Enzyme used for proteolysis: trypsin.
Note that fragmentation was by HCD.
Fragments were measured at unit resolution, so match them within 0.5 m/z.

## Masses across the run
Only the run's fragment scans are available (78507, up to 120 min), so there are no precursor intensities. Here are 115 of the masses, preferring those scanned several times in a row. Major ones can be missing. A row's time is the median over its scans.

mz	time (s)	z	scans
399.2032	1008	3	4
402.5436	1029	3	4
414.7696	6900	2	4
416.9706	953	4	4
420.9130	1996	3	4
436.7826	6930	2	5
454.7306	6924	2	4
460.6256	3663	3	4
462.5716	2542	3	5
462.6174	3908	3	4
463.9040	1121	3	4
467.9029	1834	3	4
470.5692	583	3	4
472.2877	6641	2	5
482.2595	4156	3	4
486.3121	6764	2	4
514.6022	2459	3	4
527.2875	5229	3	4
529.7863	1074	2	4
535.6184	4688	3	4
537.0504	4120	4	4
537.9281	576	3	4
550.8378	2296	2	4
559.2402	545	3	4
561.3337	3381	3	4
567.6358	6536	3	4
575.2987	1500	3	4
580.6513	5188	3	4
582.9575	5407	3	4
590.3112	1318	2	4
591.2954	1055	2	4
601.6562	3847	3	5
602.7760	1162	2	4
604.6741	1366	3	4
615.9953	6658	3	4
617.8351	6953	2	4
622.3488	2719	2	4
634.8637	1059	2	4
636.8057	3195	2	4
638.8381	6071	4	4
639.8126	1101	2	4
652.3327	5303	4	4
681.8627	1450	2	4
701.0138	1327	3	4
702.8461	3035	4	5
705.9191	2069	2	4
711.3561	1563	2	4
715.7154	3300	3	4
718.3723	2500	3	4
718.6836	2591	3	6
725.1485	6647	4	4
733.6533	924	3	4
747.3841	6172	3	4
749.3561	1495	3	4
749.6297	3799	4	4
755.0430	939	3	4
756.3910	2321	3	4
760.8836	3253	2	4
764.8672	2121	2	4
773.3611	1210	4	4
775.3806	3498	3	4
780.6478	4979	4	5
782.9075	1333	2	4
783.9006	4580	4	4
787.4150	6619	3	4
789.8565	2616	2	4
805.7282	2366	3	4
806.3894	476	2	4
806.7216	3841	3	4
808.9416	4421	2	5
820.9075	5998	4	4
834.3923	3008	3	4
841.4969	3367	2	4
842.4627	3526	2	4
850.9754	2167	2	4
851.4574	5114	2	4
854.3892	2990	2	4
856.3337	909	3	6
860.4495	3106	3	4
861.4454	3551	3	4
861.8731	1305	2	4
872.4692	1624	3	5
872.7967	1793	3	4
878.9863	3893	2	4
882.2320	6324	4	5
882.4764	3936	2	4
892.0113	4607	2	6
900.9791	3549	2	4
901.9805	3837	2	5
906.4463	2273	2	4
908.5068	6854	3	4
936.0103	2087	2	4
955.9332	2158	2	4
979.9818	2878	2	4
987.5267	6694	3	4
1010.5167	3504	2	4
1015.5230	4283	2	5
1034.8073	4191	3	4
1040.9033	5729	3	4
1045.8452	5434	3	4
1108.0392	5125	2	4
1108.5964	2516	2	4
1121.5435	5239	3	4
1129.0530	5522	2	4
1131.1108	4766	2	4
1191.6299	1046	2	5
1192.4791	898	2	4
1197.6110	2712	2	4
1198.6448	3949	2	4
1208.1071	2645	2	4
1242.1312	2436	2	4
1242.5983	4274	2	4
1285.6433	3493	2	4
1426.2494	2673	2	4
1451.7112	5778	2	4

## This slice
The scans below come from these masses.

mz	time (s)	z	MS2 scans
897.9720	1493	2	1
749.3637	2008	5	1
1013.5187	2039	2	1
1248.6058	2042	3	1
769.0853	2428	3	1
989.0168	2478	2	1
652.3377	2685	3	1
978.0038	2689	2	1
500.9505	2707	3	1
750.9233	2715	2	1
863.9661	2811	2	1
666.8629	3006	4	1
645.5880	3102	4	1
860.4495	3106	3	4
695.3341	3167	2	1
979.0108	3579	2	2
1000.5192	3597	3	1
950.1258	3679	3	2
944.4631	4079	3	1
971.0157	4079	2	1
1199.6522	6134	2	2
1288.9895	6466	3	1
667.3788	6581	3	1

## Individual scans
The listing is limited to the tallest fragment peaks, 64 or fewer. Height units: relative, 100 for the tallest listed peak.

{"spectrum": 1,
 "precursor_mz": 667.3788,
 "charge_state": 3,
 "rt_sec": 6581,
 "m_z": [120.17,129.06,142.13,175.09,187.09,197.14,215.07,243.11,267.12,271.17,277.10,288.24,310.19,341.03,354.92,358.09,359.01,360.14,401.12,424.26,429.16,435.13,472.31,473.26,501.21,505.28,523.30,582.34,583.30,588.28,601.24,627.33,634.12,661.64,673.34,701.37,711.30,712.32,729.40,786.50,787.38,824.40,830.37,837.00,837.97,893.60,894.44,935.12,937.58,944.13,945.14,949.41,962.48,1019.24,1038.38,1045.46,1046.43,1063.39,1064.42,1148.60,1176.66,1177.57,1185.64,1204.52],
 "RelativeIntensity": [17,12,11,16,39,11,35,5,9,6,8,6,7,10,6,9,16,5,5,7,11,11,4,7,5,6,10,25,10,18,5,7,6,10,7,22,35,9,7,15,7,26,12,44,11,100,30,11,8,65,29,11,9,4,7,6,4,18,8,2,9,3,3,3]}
ID: none found

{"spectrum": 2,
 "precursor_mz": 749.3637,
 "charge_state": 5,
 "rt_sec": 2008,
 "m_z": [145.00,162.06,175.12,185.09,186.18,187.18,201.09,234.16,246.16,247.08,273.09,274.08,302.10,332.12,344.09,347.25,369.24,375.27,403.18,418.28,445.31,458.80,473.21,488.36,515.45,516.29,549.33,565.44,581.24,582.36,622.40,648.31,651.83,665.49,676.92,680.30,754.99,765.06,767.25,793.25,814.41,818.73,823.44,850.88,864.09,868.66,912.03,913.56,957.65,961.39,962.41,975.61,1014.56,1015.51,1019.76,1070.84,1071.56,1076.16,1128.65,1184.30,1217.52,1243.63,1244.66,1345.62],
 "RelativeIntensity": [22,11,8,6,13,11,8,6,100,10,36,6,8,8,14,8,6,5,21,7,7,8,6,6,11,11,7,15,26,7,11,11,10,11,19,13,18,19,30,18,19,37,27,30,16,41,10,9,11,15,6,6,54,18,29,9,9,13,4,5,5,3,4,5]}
ID: SGQAETLADHEGRHLLPSVVHYQQQGHSVGYDAR (99%)
Matched peaks: 145.00 -> b2; 175.12 -> y1; 246.16 -> y2; 273.09 -> b3; 344.09 -> b4; 473.21 -> b5; 581.24 -> y5; 582.36 -> y5 isotope; 676.92 -> b13++ or y18+++; 680.30 -> y6; 754.99 -> y13++; 767.25 -> y7; 823.44 -> y14++; 868.66 -> y23+++; 912.03 -> y24+++; 957.65 -> y25+++ or y17-NH3++; 961.39 -> y9; 962.41 -> y9 isotope; 1014.56 -> y18++; 1019.76 -> y27+++; 1070.84 -> y19++; 1217.52 -> y11; 1345.62 -> y12

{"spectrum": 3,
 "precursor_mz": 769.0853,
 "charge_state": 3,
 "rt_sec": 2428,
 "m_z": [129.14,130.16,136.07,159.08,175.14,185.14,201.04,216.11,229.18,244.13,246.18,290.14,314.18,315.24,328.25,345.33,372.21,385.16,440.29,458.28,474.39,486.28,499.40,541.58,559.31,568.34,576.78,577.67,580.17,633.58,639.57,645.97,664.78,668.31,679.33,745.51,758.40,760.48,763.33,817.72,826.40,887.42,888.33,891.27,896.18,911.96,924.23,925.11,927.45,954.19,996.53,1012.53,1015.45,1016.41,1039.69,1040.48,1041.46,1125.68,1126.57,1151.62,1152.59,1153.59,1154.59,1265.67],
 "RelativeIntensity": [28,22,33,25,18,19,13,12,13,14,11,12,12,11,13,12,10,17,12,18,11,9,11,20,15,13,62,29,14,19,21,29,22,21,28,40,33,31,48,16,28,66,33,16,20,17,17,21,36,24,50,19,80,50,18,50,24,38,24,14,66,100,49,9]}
ID: AAESRPAPFLIHQESNVIVRA (99%)
Matched peaks: 244.13 -> a3; 246.18 -> y2; 345.33 -> y3; 385.16 -> y10+++; 440.29 -> y4-H2O; 458.28 -> y4; 576.78 -> y10++; 633.58 -> y11++; 645.97 -> b12++; 745.51 -> y20+++; 758.40 -> y7; 887.42 -> y8; 888.33 -> y8 isotope; 896.18 -> y16++; 927.45 -> b9; 1015.45 -> y9; 1016.41 -> y9 isotope; 1040.48 -> b10; 1041.46 -> b10 isotope; 1152.59 -> y10; 1153.59 -> b11; 1154.59 -> b11 isotope; 1265.67 -> y11

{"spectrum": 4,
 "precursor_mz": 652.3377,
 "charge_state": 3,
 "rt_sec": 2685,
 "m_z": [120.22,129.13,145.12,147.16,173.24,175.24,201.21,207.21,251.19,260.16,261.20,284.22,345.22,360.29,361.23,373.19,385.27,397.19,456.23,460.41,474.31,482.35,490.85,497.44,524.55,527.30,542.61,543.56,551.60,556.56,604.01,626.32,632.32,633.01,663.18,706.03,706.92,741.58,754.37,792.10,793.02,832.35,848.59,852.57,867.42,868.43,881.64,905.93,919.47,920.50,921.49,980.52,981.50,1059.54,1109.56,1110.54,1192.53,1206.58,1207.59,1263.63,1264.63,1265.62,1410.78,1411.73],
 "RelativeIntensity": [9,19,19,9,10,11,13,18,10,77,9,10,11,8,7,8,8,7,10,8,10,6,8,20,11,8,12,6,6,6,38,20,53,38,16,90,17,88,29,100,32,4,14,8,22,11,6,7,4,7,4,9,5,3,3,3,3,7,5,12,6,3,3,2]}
ID: SGDLTAFGPELLKEHNAR (99%)
Matched peaks: 120.22 -> imm(F); 145.12 -> b2; 175.24 -> y1; 260.16 -> b3; 345.22 -> a4; 360.29 -> y3; 373.19 -> b4; 456.23 -> b5-H2O; 474.31 -> b5; 490.85 -> y8++; 497.44 -> y4; 527.30 -> b6-H2O; 604.01 -> y10++; 626.32 -> y5; 632.32 -> y11++; 706.03 -> y12++; 741.58 -> y13++; 754.37 -> y6; 792.10 -> y14++; 848.59 -> y15++; 867.42 -> y7; 868.43 -> y7 isotope; 905.93 -> y16++; 980.52 -> y8; 981.50 -> y8 isotope; 1109.56 -> y9; 1206.58 -> y10; 1207.59 -> y10 isotope; 1263.63 -> y11; 1264.63 -> y11 isotope; 1410.78 -> y12; 1411.73 -> y12 isotope

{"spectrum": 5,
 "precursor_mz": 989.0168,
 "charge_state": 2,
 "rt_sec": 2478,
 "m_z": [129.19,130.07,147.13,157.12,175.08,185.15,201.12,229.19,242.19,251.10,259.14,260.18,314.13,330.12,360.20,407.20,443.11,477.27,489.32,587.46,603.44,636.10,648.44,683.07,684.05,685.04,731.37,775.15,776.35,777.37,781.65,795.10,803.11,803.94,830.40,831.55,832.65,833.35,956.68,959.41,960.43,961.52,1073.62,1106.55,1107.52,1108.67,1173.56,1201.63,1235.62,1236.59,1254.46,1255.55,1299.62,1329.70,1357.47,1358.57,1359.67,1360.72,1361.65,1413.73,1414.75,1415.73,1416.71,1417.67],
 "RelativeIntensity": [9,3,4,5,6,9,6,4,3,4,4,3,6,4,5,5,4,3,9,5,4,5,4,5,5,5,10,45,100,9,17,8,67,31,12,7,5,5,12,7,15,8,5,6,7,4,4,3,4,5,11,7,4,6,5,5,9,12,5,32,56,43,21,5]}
ID: FMQLQQQISAERLQEK (90%)
Matched peaks: 129.19 -> y1-H2O; 147.13 -> y1; 251.10 -> a2; 259.14 -> y2-NH3; 407.20 -> b3; 648.44 -> b5; 776.35 -> b6; 777.37 -> b6 isotope; 960.43 -> y8; 961.52 -> y8 isotope; 1073.62 -> y9; 1201.63 -> y10; 1329.70 -> y11

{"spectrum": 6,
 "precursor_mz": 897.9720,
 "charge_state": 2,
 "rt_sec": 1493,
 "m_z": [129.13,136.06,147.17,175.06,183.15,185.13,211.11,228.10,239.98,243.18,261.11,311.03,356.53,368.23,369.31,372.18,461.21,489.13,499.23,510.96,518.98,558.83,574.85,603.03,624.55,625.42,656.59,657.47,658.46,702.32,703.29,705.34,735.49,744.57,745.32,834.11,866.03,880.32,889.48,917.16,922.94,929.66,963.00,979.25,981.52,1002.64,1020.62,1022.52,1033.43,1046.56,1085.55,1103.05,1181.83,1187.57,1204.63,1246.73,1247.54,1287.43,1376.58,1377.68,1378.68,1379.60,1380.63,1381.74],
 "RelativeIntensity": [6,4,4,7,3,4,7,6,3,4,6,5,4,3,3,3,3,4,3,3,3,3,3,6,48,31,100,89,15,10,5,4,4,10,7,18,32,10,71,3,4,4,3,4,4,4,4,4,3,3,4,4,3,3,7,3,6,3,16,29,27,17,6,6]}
ID: QGWQNSIRHNLSLNK (99%)
Matched peaks: 129.13 -> y1-H2O; 147.17 -> y1; 243.18 -> y2-H2O; 261.11 -> y2; 372.18 -> b3; 461.21 -> y4; 702.32 -> b12-H2O++; 834.11 -> y14++; 981.52 -> y8; 1181.83 -> y10; 1204.63 -> b10-NH3

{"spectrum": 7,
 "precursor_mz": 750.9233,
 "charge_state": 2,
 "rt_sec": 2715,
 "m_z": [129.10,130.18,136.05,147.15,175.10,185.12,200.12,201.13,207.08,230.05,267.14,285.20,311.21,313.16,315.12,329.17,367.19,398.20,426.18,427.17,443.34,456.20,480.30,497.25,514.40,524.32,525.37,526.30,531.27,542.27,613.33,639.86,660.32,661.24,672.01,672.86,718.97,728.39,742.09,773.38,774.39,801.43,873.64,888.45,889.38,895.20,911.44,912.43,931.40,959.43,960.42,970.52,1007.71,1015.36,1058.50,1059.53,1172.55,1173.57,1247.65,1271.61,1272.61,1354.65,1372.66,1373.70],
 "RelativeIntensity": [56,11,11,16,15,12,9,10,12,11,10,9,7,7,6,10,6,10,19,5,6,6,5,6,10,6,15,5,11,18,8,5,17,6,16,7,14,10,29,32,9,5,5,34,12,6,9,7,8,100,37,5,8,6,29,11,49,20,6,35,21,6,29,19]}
ID: KTVNVADIESVVAR (99%)
Matched peaks: 175.10 -> y1; 230.05 -> b2; 311.21 -> b3-H2O; 329.17 -> b3; 426.18 -> b4-NH3 or y4-H2O; 443.34 -> b4; 480.30 -> y9++; 524.32 -> b5-H2O; 525.37 -> b5-NH3; 526.30 -> b5-NH3 isotope; 531.27 -> y5; 542.27 -> b5; 613.33 -> b6; 660.32 -> y6; 661.24 -> y6 isotope; 728.39 -> b7; 742.09 -> prec-H2O++; 773.38 -> y7; 774.39 -> y7 isotope; 888.45 -> y8; 889.38 -> y8 isotope; 959.43 -> y9; 960.42 -> y9 isotope; 970.52 -> b9; 1058.50 -> y10; 1059.53 -> y10 isotope; 1172.55 -> y11; 1173.57 -> y11 isotope; 1271.61 -> y12; 1272.61 -> y12 isotope; 1354.65 -> y13-H2O; 1372.66 -> y13; 1373.70 -> y13 isotope

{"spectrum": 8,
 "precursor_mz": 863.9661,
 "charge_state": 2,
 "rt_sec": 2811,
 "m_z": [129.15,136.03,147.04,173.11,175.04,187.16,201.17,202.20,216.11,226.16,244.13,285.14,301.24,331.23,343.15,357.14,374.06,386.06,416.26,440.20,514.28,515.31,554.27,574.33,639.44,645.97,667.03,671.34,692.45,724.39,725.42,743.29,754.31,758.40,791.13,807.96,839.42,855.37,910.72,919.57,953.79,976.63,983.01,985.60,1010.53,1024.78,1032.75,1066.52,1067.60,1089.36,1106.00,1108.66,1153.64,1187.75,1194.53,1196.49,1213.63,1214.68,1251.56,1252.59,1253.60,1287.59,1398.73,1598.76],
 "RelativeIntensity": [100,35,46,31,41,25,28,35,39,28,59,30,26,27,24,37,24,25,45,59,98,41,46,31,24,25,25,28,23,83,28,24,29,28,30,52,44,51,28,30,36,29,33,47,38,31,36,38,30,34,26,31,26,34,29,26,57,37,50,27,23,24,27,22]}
ID: KSLGQFNLDGINPAPR (99%)
Matched peaks: 175.04 -> y1; 216.11 -> b2; 301.24 -> a3; 343.15 -> y3; 386.06 -> b4; 440.20 -> y4; 514.28 -> b5; 515.31 -> b5 isotope; 554.27 -> y5; 671.34 -> y12++; 724.39 -> y7; 725.42 -> y7 isotope; 758.40 -> b7-NH3; 791.13 -> y15-H2O++; 839.42 -> y8; 1066.52 -> y10; 1067.60 -> y10 isotope; 1196.49 -> y11-NH3; 1213.63 -> y11; 1214.68 -> y11 isotope; 1287.59 -> b12; 1398.73 -> y13; 1598.76 -> y15

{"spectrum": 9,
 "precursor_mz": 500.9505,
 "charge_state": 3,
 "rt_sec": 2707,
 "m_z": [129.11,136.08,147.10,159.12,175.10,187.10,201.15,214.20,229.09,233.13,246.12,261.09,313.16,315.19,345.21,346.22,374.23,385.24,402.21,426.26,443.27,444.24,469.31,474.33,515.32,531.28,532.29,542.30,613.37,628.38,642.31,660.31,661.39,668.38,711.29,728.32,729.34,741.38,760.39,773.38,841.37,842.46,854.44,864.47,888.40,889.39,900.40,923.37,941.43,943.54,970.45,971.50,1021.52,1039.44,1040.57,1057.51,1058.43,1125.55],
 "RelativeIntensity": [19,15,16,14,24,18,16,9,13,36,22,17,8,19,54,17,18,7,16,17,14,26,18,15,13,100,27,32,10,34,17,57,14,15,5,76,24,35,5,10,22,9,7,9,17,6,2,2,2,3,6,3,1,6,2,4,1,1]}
Same neutral mass as scan 7, in a different charge state and at about the same time. Recurring here: scan 7's b6, b7, b9, y1, y5, y6, y7 and y8.
ID: KTVNVADIESVVAR (99%)
Matched peaks: 175.10 -> y1; 229.09 -> y2-NH3; 246.12 -> y2; 345.21 -> y3; 426.26 -> y4-H2O or b4-NH3; 443.27 -> b4; 444.24 -> y4; 531.28 -> y5; 532.29 -> y5 isotope; 542.30 -> b5; 613.37 -> b6; 628.38 -> b12++; 642.31 -> y6-H2O; 660.31 -> y6; 661.39 -> y6 isotope; 711.29 -> b7-NH3; 728.32 -> b7; 729.34 -> b7 isotope; 773.38 -> y7; 841.37 -> b8; 842.46 -> b8 isotope; 888.40 -> y8; 889.39 -> y8 isotope; 970.45 -> b9; 971.50 -> b9 isotope; 1039.44 -> b10-H2O; 1057.51 -> b10

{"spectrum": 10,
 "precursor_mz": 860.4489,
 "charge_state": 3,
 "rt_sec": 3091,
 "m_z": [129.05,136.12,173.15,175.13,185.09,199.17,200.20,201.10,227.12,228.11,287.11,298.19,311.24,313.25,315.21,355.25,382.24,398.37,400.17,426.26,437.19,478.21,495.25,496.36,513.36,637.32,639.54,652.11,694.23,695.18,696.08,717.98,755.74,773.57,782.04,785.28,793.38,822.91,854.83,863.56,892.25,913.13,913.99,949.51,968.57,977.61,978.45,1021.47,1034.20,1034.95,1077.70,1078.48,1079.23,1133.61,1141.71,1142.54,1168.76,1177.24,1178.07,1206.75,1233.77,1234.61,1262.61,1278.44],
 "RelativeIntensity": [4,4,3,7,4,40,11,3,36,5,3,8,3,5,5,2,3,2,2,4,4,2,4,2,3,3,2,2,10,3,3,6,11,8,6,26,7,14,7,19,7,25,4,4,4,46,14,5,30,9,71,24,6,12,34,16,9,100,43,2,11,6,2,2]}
ID: ILAQSIEVYQRKEEVVGAEMMR (99%)
Matched peaks: 136.12 -> imm(Y); 175.13 -> y1; 199.17 -> a2; 227.12 -> b2; 298.19 -> b3; 426.26 -> b4; 437.19 -> y3; 495.25 -> b5-H2O; 496.36 -> b5-H2O isotope; 513.36 -> b5; 637.32 -> y5; 694.23 -> y6; 695.18 -> y6 isotope; 717.98 -> y12++; 782.04 -> y13++; 785.28 -> y20+++; 793.38 -> y7; 822.91 -> y21+++; 863.56 -> y14++; 892.25 -> y8; 913.13 -> y15++; 968.57 -> y16-H2O++; 977.61 -> y16++; 1021.47 -> y9; 1034.20 -> y17++; 1077.70 -> y18++; 1141.71 -> y19++; 1177.24 -> y20++; 1233.77 -> y21++; 1278.44 -> y11

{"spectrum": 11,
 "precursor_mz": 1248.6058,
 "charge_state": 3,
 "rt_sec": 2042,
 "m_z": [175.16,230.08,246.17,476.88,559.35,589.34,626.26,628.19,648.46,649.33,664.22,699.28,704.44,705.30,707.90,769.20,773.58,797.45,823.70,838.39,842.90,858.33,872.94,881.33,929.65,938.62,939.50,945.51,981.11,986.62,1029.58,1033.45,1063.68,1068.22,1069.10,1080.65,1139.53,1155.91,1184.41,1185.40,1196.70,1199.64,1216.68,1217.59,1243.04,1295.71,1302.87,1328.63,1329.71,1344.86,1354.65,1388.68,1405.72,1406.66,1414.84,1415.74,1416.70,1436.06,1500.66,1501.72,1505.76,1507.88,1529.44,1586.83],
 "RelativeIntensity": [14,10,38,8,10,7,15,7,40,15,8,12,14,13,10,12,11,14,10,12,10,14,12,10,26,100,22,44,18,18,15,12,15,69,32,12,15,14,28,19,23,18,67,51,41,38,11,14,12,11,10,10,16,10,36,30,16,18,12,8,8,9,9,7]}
ID: SGQAETLADHEGRHLLPSVVHYQQQGHSVGYDAR at M+1 (20%) or SGQAETLADHEGRHLLPSVVHYQ(+0.98)QQGHSVGYDAR (5%) or anything else (75%)
Matched peaks (top candidate): 175.16 -> y1; 246.17 -> y2; 628.19 -> b18-H2O+++; 823.70 -> y14++; 842.90 -> b23+++; 858.33 -> b16++; 872.94 -> y15++; 1139.53 -> b11; 1199.64 -> b22++ or y11-H2O; 1302.87 -> y23++; 1328.63 -> y12-NH3; 1329.71 -> y12-NH3 isotope; 1436.06 -> y25++

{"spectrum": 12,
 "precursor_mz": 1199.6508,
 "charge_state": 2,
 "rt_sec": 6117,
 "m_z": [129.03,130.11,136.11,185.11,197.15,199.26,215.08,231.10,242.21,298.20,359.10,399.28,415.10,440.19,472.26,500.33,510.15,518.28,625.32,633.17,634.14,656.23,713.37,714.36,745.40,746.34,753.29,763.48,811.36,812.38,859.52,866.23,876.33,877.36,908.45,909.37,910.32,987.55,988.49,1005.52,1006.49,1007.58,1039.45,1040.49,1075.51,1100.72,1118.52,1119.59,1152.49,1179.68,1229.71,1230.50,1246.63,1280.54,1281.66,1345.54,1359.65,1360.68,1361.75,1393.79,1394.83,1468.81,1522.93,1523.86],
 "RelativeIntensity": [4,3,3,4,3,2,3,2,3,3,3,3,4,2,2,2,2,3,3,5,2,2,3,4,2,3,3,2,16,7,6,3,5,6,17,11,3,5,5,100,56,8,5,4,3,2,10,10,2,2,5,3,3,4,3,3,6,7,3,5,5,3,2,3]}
ID: LALTEQGYYLQLPPPPEDLLK (99%)
Matched peaks: 129.03 -> y1-H2O; 136.11 -> imm(Y); 185.11 -> b2; 242.21 -> y2-H2O; 298.20 -> b3; 399.28 -> b4; 500.33 -> a5; 510.15 -> b5-H2O; 656.23 -> b6; 713.37 -> b7; 714.36 -> y6; 811.36 -> y7; 812.38 -> y7 isotope; 876.33 -> b8; 908.45 -> y8; 909.37 -> y8 isotope; 987.55 -> y9-H2O; 1005.52 -> y9; 1006.49 -> y9 isotope; 1039.45 -> b9; 1118.52 -> y10; 1152.49 -> b10; 1246.63 -> y11; 1280.54 -> b11; 1281.66 -> b11 isotope; 1359.65 -> y12; 1393.79 -> b12; 1522.93 -> y13

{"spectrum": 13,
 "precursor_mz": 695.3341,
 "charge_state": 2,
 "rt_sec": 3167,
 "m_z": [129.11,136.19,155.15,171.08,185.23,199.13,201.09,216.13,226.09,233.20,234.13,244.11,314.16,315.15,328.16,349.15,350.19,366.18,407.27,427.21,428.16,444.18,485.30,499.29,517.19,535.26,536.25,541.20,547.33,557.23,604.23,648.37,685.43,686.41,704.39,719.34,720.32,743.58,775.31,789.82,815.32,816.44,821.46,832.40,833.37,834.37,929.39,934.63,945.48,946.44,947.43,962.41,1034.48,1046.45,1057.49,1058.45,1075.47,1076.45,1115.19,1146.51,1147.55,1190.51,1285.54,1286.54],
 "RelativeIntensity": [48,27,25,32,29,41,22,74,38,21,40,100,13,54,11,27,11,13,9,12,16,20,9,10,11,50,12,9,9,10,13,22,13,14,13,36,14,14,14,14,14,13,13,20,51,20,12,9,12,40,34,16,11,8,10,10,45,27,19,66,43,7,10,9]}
ID: NEAELNALWDSK (99%)
Matched peaks: 129.11 -> y1-H2O; 216.13 -> a2; 226.09 -> b2-H2O; 234.13 -> y2; 244.11 -> b2; 315.15 -> b3; 349.15 -> y3; 427.21 -> b4-NH3; 444.18 -> b4; 517.19 -> y4-H2O; 535.26 -> y4; 536.25 -> y4 isotope; 557.23 -> b5; 648.37 -> y5; 686.41 -> prec-H2O++; 719.34 -> y6; 720.32 -> y6 isotope; 833.37 -> y7; 834.37 -> y7 isotope; 946.44 -> y8; 1057.49 -> y9-H2O; 1058.45 -> y9-NH3; 1075.47 -> y9; 1076.45 -> y9 isotope; 1146.51 -> y10; 1147.55 -> y10 isotope

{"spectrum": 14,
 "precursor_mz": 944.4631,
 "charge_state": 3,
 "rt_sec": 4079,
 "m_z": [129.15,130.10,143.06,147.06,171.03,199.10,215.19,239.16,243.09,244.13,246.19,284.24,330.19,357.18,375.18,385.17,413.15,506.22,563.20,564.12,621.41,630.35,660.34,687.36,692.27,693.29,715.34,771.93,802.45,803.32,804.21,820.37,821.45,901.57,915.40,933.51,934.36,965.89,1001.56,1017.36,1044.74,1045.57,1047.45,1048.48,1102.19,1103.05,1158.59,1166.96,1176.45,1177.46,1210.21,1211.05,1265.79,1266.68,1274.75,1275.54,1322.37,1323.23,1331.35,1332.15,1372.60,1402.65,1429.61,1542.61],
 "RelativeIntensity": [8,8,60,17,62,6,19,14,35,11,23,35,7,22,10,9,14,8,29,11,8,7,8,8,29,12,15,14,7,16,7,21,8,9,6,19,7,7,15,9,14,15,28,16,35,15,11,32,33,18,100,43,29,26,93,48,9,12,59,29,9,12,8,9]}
ID: AVIESENSAERDQLLENLQEGMEVK (99%)
Matched peaks: 129.15 -> y1-H2O; 130.10 -> y1-NH3; 143.06 -> a2; 147.06 -> y1; 171.03 -> b2; 246.19 -> y2; 284.24 -> b3; 357.18 -> y3-H2O; 375.18 -> y3; 385.17 -> a4; 413.15 -> b4; 506.22 -> y4; 563.20 -> y5; 564.12 -> y5 isotope; 692.27 -> y6; 693.29 -> y6 isotope; 715.34 -> b13++ or a7; 771.93 -> b14++; 803.32 -> y7-NH3; 804.21 -> y7-NH3 isotope; 820.37 -> y7; 821.45 -> y7 isotope; 901.57 -> y15++; 915.40 -> y8-H2O; 933.51 -> y8; 934.36 -> y8 isotope; 965.89 -> y16++; 1001.56 -> y17++; 1047.45 -> y9; 1048.48 -> y9 isotope; 1102.19 -> y19++; 1166.96 -> y20++; 1176.45 -> y10; 1177.46 -> y10 isotope; 1210.21 -> y21++; 1265.79 -> y22-H2O++; 1274.75 -> y22++; 1331.35 -> y23++; 1402.65 -> y12; 1429.61 -> b13; 1542.61 -> b14

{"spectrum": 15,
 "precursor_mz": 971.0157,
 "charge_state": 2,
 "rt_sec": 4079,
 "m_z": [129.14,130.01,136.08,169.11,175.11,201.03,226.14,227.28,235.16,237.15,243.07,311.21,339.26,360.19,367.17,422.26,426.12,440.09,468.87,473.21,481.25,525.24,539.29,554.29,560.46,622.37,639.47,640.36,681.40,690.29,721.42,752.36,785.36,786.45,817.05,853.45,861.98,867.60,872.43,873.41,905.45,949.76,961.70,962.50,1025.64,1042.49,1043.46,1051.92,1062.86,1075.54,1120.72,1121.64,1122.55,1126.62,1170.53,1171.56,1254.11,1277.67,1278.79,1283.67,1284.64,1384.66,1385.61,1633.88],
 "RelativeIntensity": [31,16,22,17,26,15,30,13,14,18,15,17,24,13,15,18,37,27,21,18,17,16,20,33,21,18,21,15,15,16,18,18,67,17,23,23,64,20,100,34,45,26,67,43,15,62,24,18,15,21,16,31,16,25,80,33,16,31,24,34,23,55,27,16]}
ID: SMPAGLTLQAVSPQSLQGR (99%)
Matched peaks: 175.11 -> y1; 201.03 -> b2-H2O; 360.19 -> y3; 426.12 -> b5-H2O; 473.21 -> y4; 539.29 -> b6-H2O; 785.36 -> y7; 786.45 -> y7 isotope; 861.98 -> y17++; 872.43 -> y8; 873.41 -> y8 isotope; 961.70 -> prec-H2O++; 1042.49 -> y10; 1043.46 -> y10 isotope; 1170.53 -> y11; 1171.56 -> y11 isotope; 1283.67 -> y12; 1284.64 -> y12 isotope; 1384.66 -> y13; 1385.61 -> y13 isotope

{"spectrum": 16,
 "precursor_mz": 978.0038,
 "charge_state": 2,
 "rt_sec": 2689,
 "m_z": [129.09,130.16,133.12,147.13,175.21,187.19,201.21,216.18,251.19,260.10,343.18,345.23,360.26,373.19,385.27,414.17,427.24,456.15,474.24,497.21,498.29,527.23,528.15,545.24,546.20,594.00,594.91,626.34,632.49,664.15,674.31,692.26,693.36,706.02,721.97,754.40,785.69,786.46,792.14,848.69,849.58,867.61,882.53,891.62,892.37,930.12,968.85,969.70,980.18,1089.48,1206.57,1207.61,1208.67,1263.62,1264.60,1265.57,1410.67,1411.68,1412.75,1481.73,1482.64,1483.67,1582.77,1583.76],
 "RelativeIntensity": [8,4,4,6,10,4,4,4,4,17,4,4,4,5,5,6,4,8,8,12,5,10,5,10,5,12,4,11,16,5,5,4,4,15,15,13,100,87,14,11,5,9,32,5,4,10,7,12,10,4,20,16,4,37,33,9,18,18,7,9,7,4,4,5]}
The same neutral mass as scan 4, at another charge and at about the same time. Recurring here: that scan's y7, y10, y11, y11++, y12, y12++, y14++ and y15++.
ID: SGDLTAFGPELLKEHNAR (99%)
Matched peaks: 175.21 -> y1; 260.10 -> b3; 343.18 -> y3-NH3; 345.23 -> a4; 360.26 -> y3; 373.19 -> b4; 456.15 -> b5-H2O; 474.24 -> b5; 497.21 -> y4; 498.29 -> y4 isotope; 527.23 -> b6-H2O; 545.24 -> b6; 546.20 -> b6 isotope; 626.34 -> y5; 632.49 -> y11++; 674.31 -> b7-H2O; 692.26 -> b7; 706.02 -> y12++; 754.40 -> y6; 792.14 -> y14++; 848.69 -> y15++; 867.61 -> y7; 1206.57 -> y10; 1207.61 -> y10 isotope; 1263.62 -> y11; 1264.60 -> y11 isotope; 1410.67 -> y12; 1411.68 -> y12 isotope; 1481.73 -> y13; 1482.64 -> y13 isotope; 1582.77 -> y14; 1583.76 -> y14 isotope

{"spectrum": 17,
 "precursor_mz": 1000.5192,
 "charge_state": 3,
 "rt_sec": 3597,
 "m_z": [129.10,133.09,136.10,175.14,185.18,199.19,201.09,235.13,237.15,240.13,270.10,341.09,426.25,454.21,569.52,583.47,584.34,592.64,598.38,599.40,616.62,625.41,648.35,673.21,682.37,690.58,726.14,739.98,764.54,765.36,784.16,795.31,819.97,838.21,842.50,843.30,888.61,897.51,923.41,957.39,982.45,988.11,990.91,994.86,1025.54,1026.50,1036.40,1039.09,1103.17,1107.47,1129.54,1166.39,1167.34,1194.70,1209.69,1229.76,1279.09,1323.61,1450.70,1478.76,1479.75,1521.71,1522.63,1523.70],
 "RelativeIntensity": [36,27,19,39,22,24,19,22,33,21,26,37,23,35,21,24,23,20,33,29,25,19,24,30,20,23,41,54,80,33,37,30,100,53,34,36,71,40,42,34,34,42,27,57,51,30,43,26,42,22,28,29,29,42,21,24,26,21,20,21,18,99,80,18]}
ID: EQIARGELKPGDALPTESALQTEFGVSR (90%)
Matched peaks: 175.14 -> y1; 240.13 -> b2-H2O; 598.38 -> b5; 739.98 -> b14++; 784.16 -> b7; 795.31 -> y7; 897.51 -> b8; 923.41 -> y8; 982.45 -> b19++; 988.11 -> y19++; 994.86 -> prec-H2O+++; 1025.54 -> b9; 1026.50 -> b9 isotope; 1036.40 -> y9; 1039.09 -> b20++; 1103.17 -> b21++; 1107.47 -> y10; 1194.70 -> y11; 1323.61 -> y12; 1478.76 -> b14; 1479.75 -> b14 isotope; 1521.71 -> y14; 1522.63 -> y14 isotope

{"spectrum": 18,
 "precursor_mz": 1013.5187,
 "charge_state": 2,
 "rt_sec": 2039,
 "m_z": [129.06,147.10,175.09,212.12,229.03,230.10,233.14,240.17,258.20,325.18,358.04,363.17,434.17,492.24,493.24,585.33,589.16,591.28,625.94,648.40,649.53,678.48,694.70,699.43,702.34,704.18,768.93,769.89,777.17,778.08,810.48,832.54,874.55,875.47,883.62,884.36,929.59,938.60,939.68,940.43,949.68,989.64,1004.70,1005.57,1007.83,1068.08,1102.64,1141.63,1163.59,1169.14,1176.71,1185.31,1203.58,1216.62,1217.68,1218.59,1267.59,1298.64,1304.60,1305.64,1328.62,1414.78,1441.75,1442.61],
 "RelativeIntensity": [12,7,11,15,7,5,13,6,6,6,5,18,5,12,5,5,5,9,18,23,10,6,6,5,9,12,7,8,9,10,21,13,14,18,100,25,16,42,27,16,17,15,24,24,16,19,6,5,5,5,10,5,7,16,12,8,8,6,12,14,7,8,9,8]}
ID: FLPNLHSHRFWVESEK (99%)
Matched peaks: 129.06 -> y1-H2O; 147.10 -> y1; 233.14 -> a2; 258.20 -> y2-H2O; 358.04 -> b3; 363.17 -> y3; 492.24 -> y4; 493.24 -> y4 isotope; 585.33 -> b5; 591.28 -> y5; 768.93 -> y12-H2O++; 777.17 -> y6; 778.08 -> y12++; 832.54 -> b13++; 874.55 -> y14-H2O++; 883.62 -> y14++; 929.59 -> b8-NH3; 940.43 -> b15++ or y15++; 1004.70 -> prec-H2O++; 1102.64 -> b9; 1304.60 -> y10; 1441.75 -> y11; 1442.61 -> y11 isotope

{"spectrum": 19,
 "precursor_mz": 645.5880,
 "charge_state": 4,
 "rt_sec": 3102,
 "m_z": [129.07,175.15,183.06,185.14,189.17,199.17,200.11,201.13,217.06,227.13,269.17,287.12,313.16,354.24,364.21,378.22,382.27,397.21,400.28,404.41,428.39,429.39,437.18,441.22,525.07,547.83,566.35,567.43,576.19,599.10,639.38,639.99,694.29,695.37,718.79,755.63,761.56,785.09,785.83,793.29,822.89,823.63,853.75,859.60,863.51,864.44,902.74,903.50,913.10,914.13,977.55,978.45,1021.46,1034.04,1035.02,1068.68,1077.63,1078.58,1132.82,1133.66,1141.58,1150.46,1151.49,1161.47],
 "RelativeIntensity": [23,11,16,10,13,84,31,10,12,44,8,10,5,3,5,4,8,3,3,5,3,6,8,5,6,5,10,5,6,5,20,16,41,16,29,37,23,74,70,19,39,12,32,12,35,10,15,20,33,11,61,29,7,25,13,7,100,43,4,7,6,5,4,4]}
Same neutral mass as scan 10, in a different charge state and at about the same time. Recurring here: that scan's y14++, y15++, y16++, y17++, y18++, y19++, y20+++ and y21+++.
ID: ILAQSIEVYQRKEEVVGAEMMR (99%)
Matched peaks: 175.15 -> y1; 199.17 -> a2; 227.13 -> b2; 397.21 -> y7++; 437.18 -> y3; 566.35 -> y4; 639.99 -> y11++; 694.29 -> y6; 695.37 -> y6 isotope; 718.79 -> y18+++; 755.63 -> b7 or y19-H2O+++; 761.56 -> y19+++; 785.09 -> y20+++; 793.29 -> y7; 822.89 -> y21+++; 863.51 -> y14++; 913.10 -> y15++; 977.55 -> y16++; 1021.46 -> y9; 1034.04 -> y17++; 1068.68 -> y18-H2O++; 1077.63 -> y18++; 1141.58 -> y19++; 1150.46 -> y10; 1151.49 -> y10 isotope

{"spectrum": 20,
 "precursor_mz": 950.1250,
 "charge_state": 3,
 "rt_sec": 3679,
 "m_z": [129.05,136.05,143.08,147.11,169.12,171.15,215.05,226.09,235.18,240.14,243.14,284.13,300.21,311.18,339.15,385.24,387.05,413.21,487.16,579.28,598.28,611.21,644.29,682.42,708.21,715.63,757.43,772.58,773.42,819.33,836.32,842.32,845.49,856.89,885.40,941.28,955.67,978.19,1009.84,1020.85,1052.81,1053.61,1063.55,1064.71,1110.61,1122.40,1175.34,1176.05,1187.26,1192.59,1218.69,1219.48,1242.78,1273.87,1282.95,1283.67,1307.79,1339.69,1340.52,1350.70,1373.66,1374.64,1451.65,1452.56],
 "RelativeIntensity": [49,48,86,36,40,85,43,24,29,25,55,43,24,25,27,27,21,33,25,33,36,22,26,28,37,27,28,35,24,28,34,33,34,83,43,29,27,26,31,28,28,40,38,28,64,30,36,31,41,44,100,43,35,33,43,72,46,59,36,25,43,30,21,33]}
ID: AVIESEN(+0.98)SAERDQLLENLQEGM(+15.99)EVK (45%) or AVIESENSAERDQ(+0.98)LLENLQEGM(+15.99)EVK (40%) or anything else (15%)
Matched peaks (top candidate): 129.05 -> y1-H2O; 143.08 -> a2; 147.11 -> y1; 171.15 -> b2; 284.13 -> b3; 385.24 -> a4; 413.21 -> b4; 579.28 -> y5; 611.21 -> b6-H2O; 708.21 -> y6; 715.63 -> b13++; 772.58 -> b14++; 819.33 -> y7-NH3; 836.32 -> y7; 1009.84 -> y17++; 1052.81 -> y18++; 1063.55 -> y9; 1064.71 -> y9 isotope; 1110.61 -> y19++; 1175.34 -> y20++; 1192.59 -> y10; 1218.69 -> y21++; 1282.95 -> y22++; 1339.69 -> y23++

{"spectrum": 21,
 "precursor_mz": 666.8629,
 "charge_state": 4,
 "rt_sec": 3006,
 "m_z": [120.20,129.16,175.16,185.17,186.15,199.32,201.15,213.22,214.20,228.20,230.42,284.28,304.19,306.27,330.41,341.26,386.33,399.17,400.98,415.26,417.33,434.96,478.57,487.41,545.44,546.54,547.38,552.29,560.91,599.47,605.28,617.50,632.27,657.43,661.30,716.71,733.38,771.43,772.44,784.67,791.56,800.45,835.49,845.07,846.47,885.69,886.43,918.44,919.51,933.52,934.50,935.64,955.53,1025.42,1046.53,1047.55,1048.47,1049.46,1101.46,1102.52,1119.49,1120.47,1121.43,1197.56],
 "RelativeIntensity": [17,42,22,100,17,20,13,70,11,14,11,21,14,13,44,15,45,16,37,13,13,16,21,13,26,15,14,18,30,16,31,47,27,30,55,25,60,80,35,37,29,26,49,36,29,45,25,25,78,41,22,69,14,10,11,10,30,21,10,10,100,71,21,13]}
ID: LLHQHGISSFLVTNAQFPEEIRK (90%)
Matched peaks: 120.20 -> imm(F); 129.16 -> y1-H2O; 199.32 -> a2; 386.33 -> y6++; 399.17 -> y3-NH3; 487.41 -> b9++; 545.44 -> y4; 560.91 -> b10++; 617.50 -> b11++; 632.27 -> b17+++; 657.43 -> y5-NH3; 716.71 -> y12++; 771.43 -> y6; 772.44 -> y6 isotope; 846.47 -> y14++; 886.43 -> b8; 918.44 -> y7; 933.52 -> y16++; 955.53 -> b9-H2O; 1046.53 -> y8; 1102.52 -> b10-H2O

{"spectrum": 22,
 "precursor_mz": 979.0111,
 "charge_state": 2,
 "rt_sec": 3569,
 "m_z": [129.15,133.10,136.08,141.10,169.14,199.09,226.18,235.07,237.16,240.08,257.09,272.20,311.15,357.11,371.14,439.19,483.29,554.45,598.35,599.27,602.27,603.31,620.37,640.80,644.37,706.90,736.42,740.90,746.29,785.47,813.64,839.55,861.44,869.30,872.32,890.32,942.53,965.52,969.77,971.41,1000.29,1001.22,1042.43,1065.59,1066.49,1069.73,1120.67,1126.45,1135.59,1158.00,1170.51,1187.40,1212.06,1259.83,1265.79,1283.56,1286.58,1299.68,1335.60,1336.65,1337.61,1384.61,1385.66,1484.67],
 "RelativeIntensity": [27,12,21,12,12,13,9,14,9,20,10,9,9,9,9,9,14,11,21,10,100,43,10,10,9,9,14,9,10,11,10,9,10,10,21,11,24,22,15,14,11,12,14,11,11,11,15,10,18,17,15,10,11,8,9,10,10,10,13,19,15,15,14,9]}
Relative to scan 15, this peptide measures about 15.99 Da heavier. Recurring here: that scan's y7, y8, y10, y11, y12 and y13.
ID: SM(+15.99)PAGLTLQAVSPQSLQGR (90%)
Matched peaks: 235.07 -> b2; 785.47 -> y7; 813.64 -> y16++; 872.32 -> y8; 969.77 -> prec-H2O++; 971.41 -> y9; 1042.43 -> y10; 1170.51 -> y11; 1283.56 -> y12; 1384.61 -> y13; 1385.66 -> y13 isotope; 1484.67 -> b15

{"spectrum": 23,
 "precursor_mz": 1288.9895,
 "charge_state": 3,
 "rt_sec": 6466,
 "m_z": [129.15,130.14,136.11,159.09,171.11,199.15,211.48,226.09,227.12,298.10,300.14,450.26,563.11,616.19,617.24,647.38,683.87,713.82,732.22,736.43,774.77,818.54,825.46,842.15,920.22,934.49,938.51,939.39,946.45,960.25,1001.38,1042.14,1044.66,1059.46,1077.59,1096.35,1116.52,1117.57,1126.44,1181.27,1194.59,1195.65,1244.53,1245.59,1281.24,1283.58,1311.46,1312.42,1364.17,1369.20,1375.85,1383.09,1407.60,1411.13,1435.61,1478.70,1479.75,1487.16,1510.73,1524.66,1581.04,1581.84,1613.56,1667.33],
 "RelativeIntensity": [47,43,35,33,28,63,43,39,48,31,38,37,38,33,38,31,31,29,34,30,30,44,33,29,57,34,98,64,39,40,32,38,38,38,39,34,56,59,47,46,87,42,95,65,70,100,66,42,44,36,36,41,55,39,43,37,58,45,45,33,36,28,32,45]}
ID: LLQDFFNGRDLNKSINPDEAVAYGAAVQAAILMGDK (90%)
Matched peaks: 136.11 -> imm(Y); 199.15 -> a2; 227.12 -> b2; 450.26 -> y4; 563.11 -> y5; 617.24 -> b5; 736.43 -> a6; 818.54 -> y8; 946.45 -> y9; 1044.66 -> b18++; 1116.52 -> y11; 1194.59 -> b21++; 1244.53 -> y13; 1245.59 -> y13 isotope; 1311.46 -> b23++; 1407.60 -> y14; 1411.13 -> b26++; 1478.70 -> y15; 1524.66 -> b28++

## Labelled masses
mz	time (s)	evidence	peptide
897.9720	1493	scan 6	QGWQNSIRHNLSLNK
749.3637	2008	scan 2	SGQAETLADHEGRHLLPSVVHYQQQGHSVGYDAR
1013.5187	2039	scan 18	FLPNLHSHRFWVESEK
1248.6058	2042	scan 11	SGQAETLADHEGRHLLPSVVHYQQQGHSVGYDAR at M+1 (only a guess)
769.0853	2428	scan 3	AAESRPAPFLIHQESNVIVRA
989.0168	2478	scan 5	FMQLQQQISAERLQEK
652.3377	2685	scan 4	SGDLTAFGPELLKEHNAR
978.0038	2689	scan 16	SGDLTAFGPELLKEHNAR
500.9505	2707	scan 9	KTVNVADIESVVAR
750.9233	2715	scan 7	KTVNVADIESVVAR
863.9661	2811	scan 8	KSLGQFNLDGINPAPR
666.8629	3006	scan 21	LLHQHGISSFLVTNAQFPEEIRK
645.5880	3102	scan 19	ILAQSIEVYQRKEEVVGAEMMR
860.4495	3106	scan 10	ILAQSIEVYQRKEEVVGAEMMR
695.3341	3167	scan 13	NEAELNALWDSK
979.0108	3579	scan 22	SM(+15.99)PAGLTLQAVSPQSLQGR
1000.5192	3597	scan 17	EQIARGELKPGDALPTESALQTEFGVSR
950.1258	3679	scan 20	AVIESEN(+0.98)SAERDQLLENLQEGM(+15.99)EVK (site uncertain)
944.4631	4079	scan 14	AVIESENSAERDQLLENLQEGMEVK
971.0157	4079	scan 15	SMPAGLTLQAVSPQSLQGR
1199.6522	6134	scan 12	LALTEQGYYLQLPPPPEDLLK
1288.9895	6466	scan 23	LLQDFFNGRDLNKSINPDEAVAYGAAVQAAILMGDK
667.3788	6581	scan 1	unknown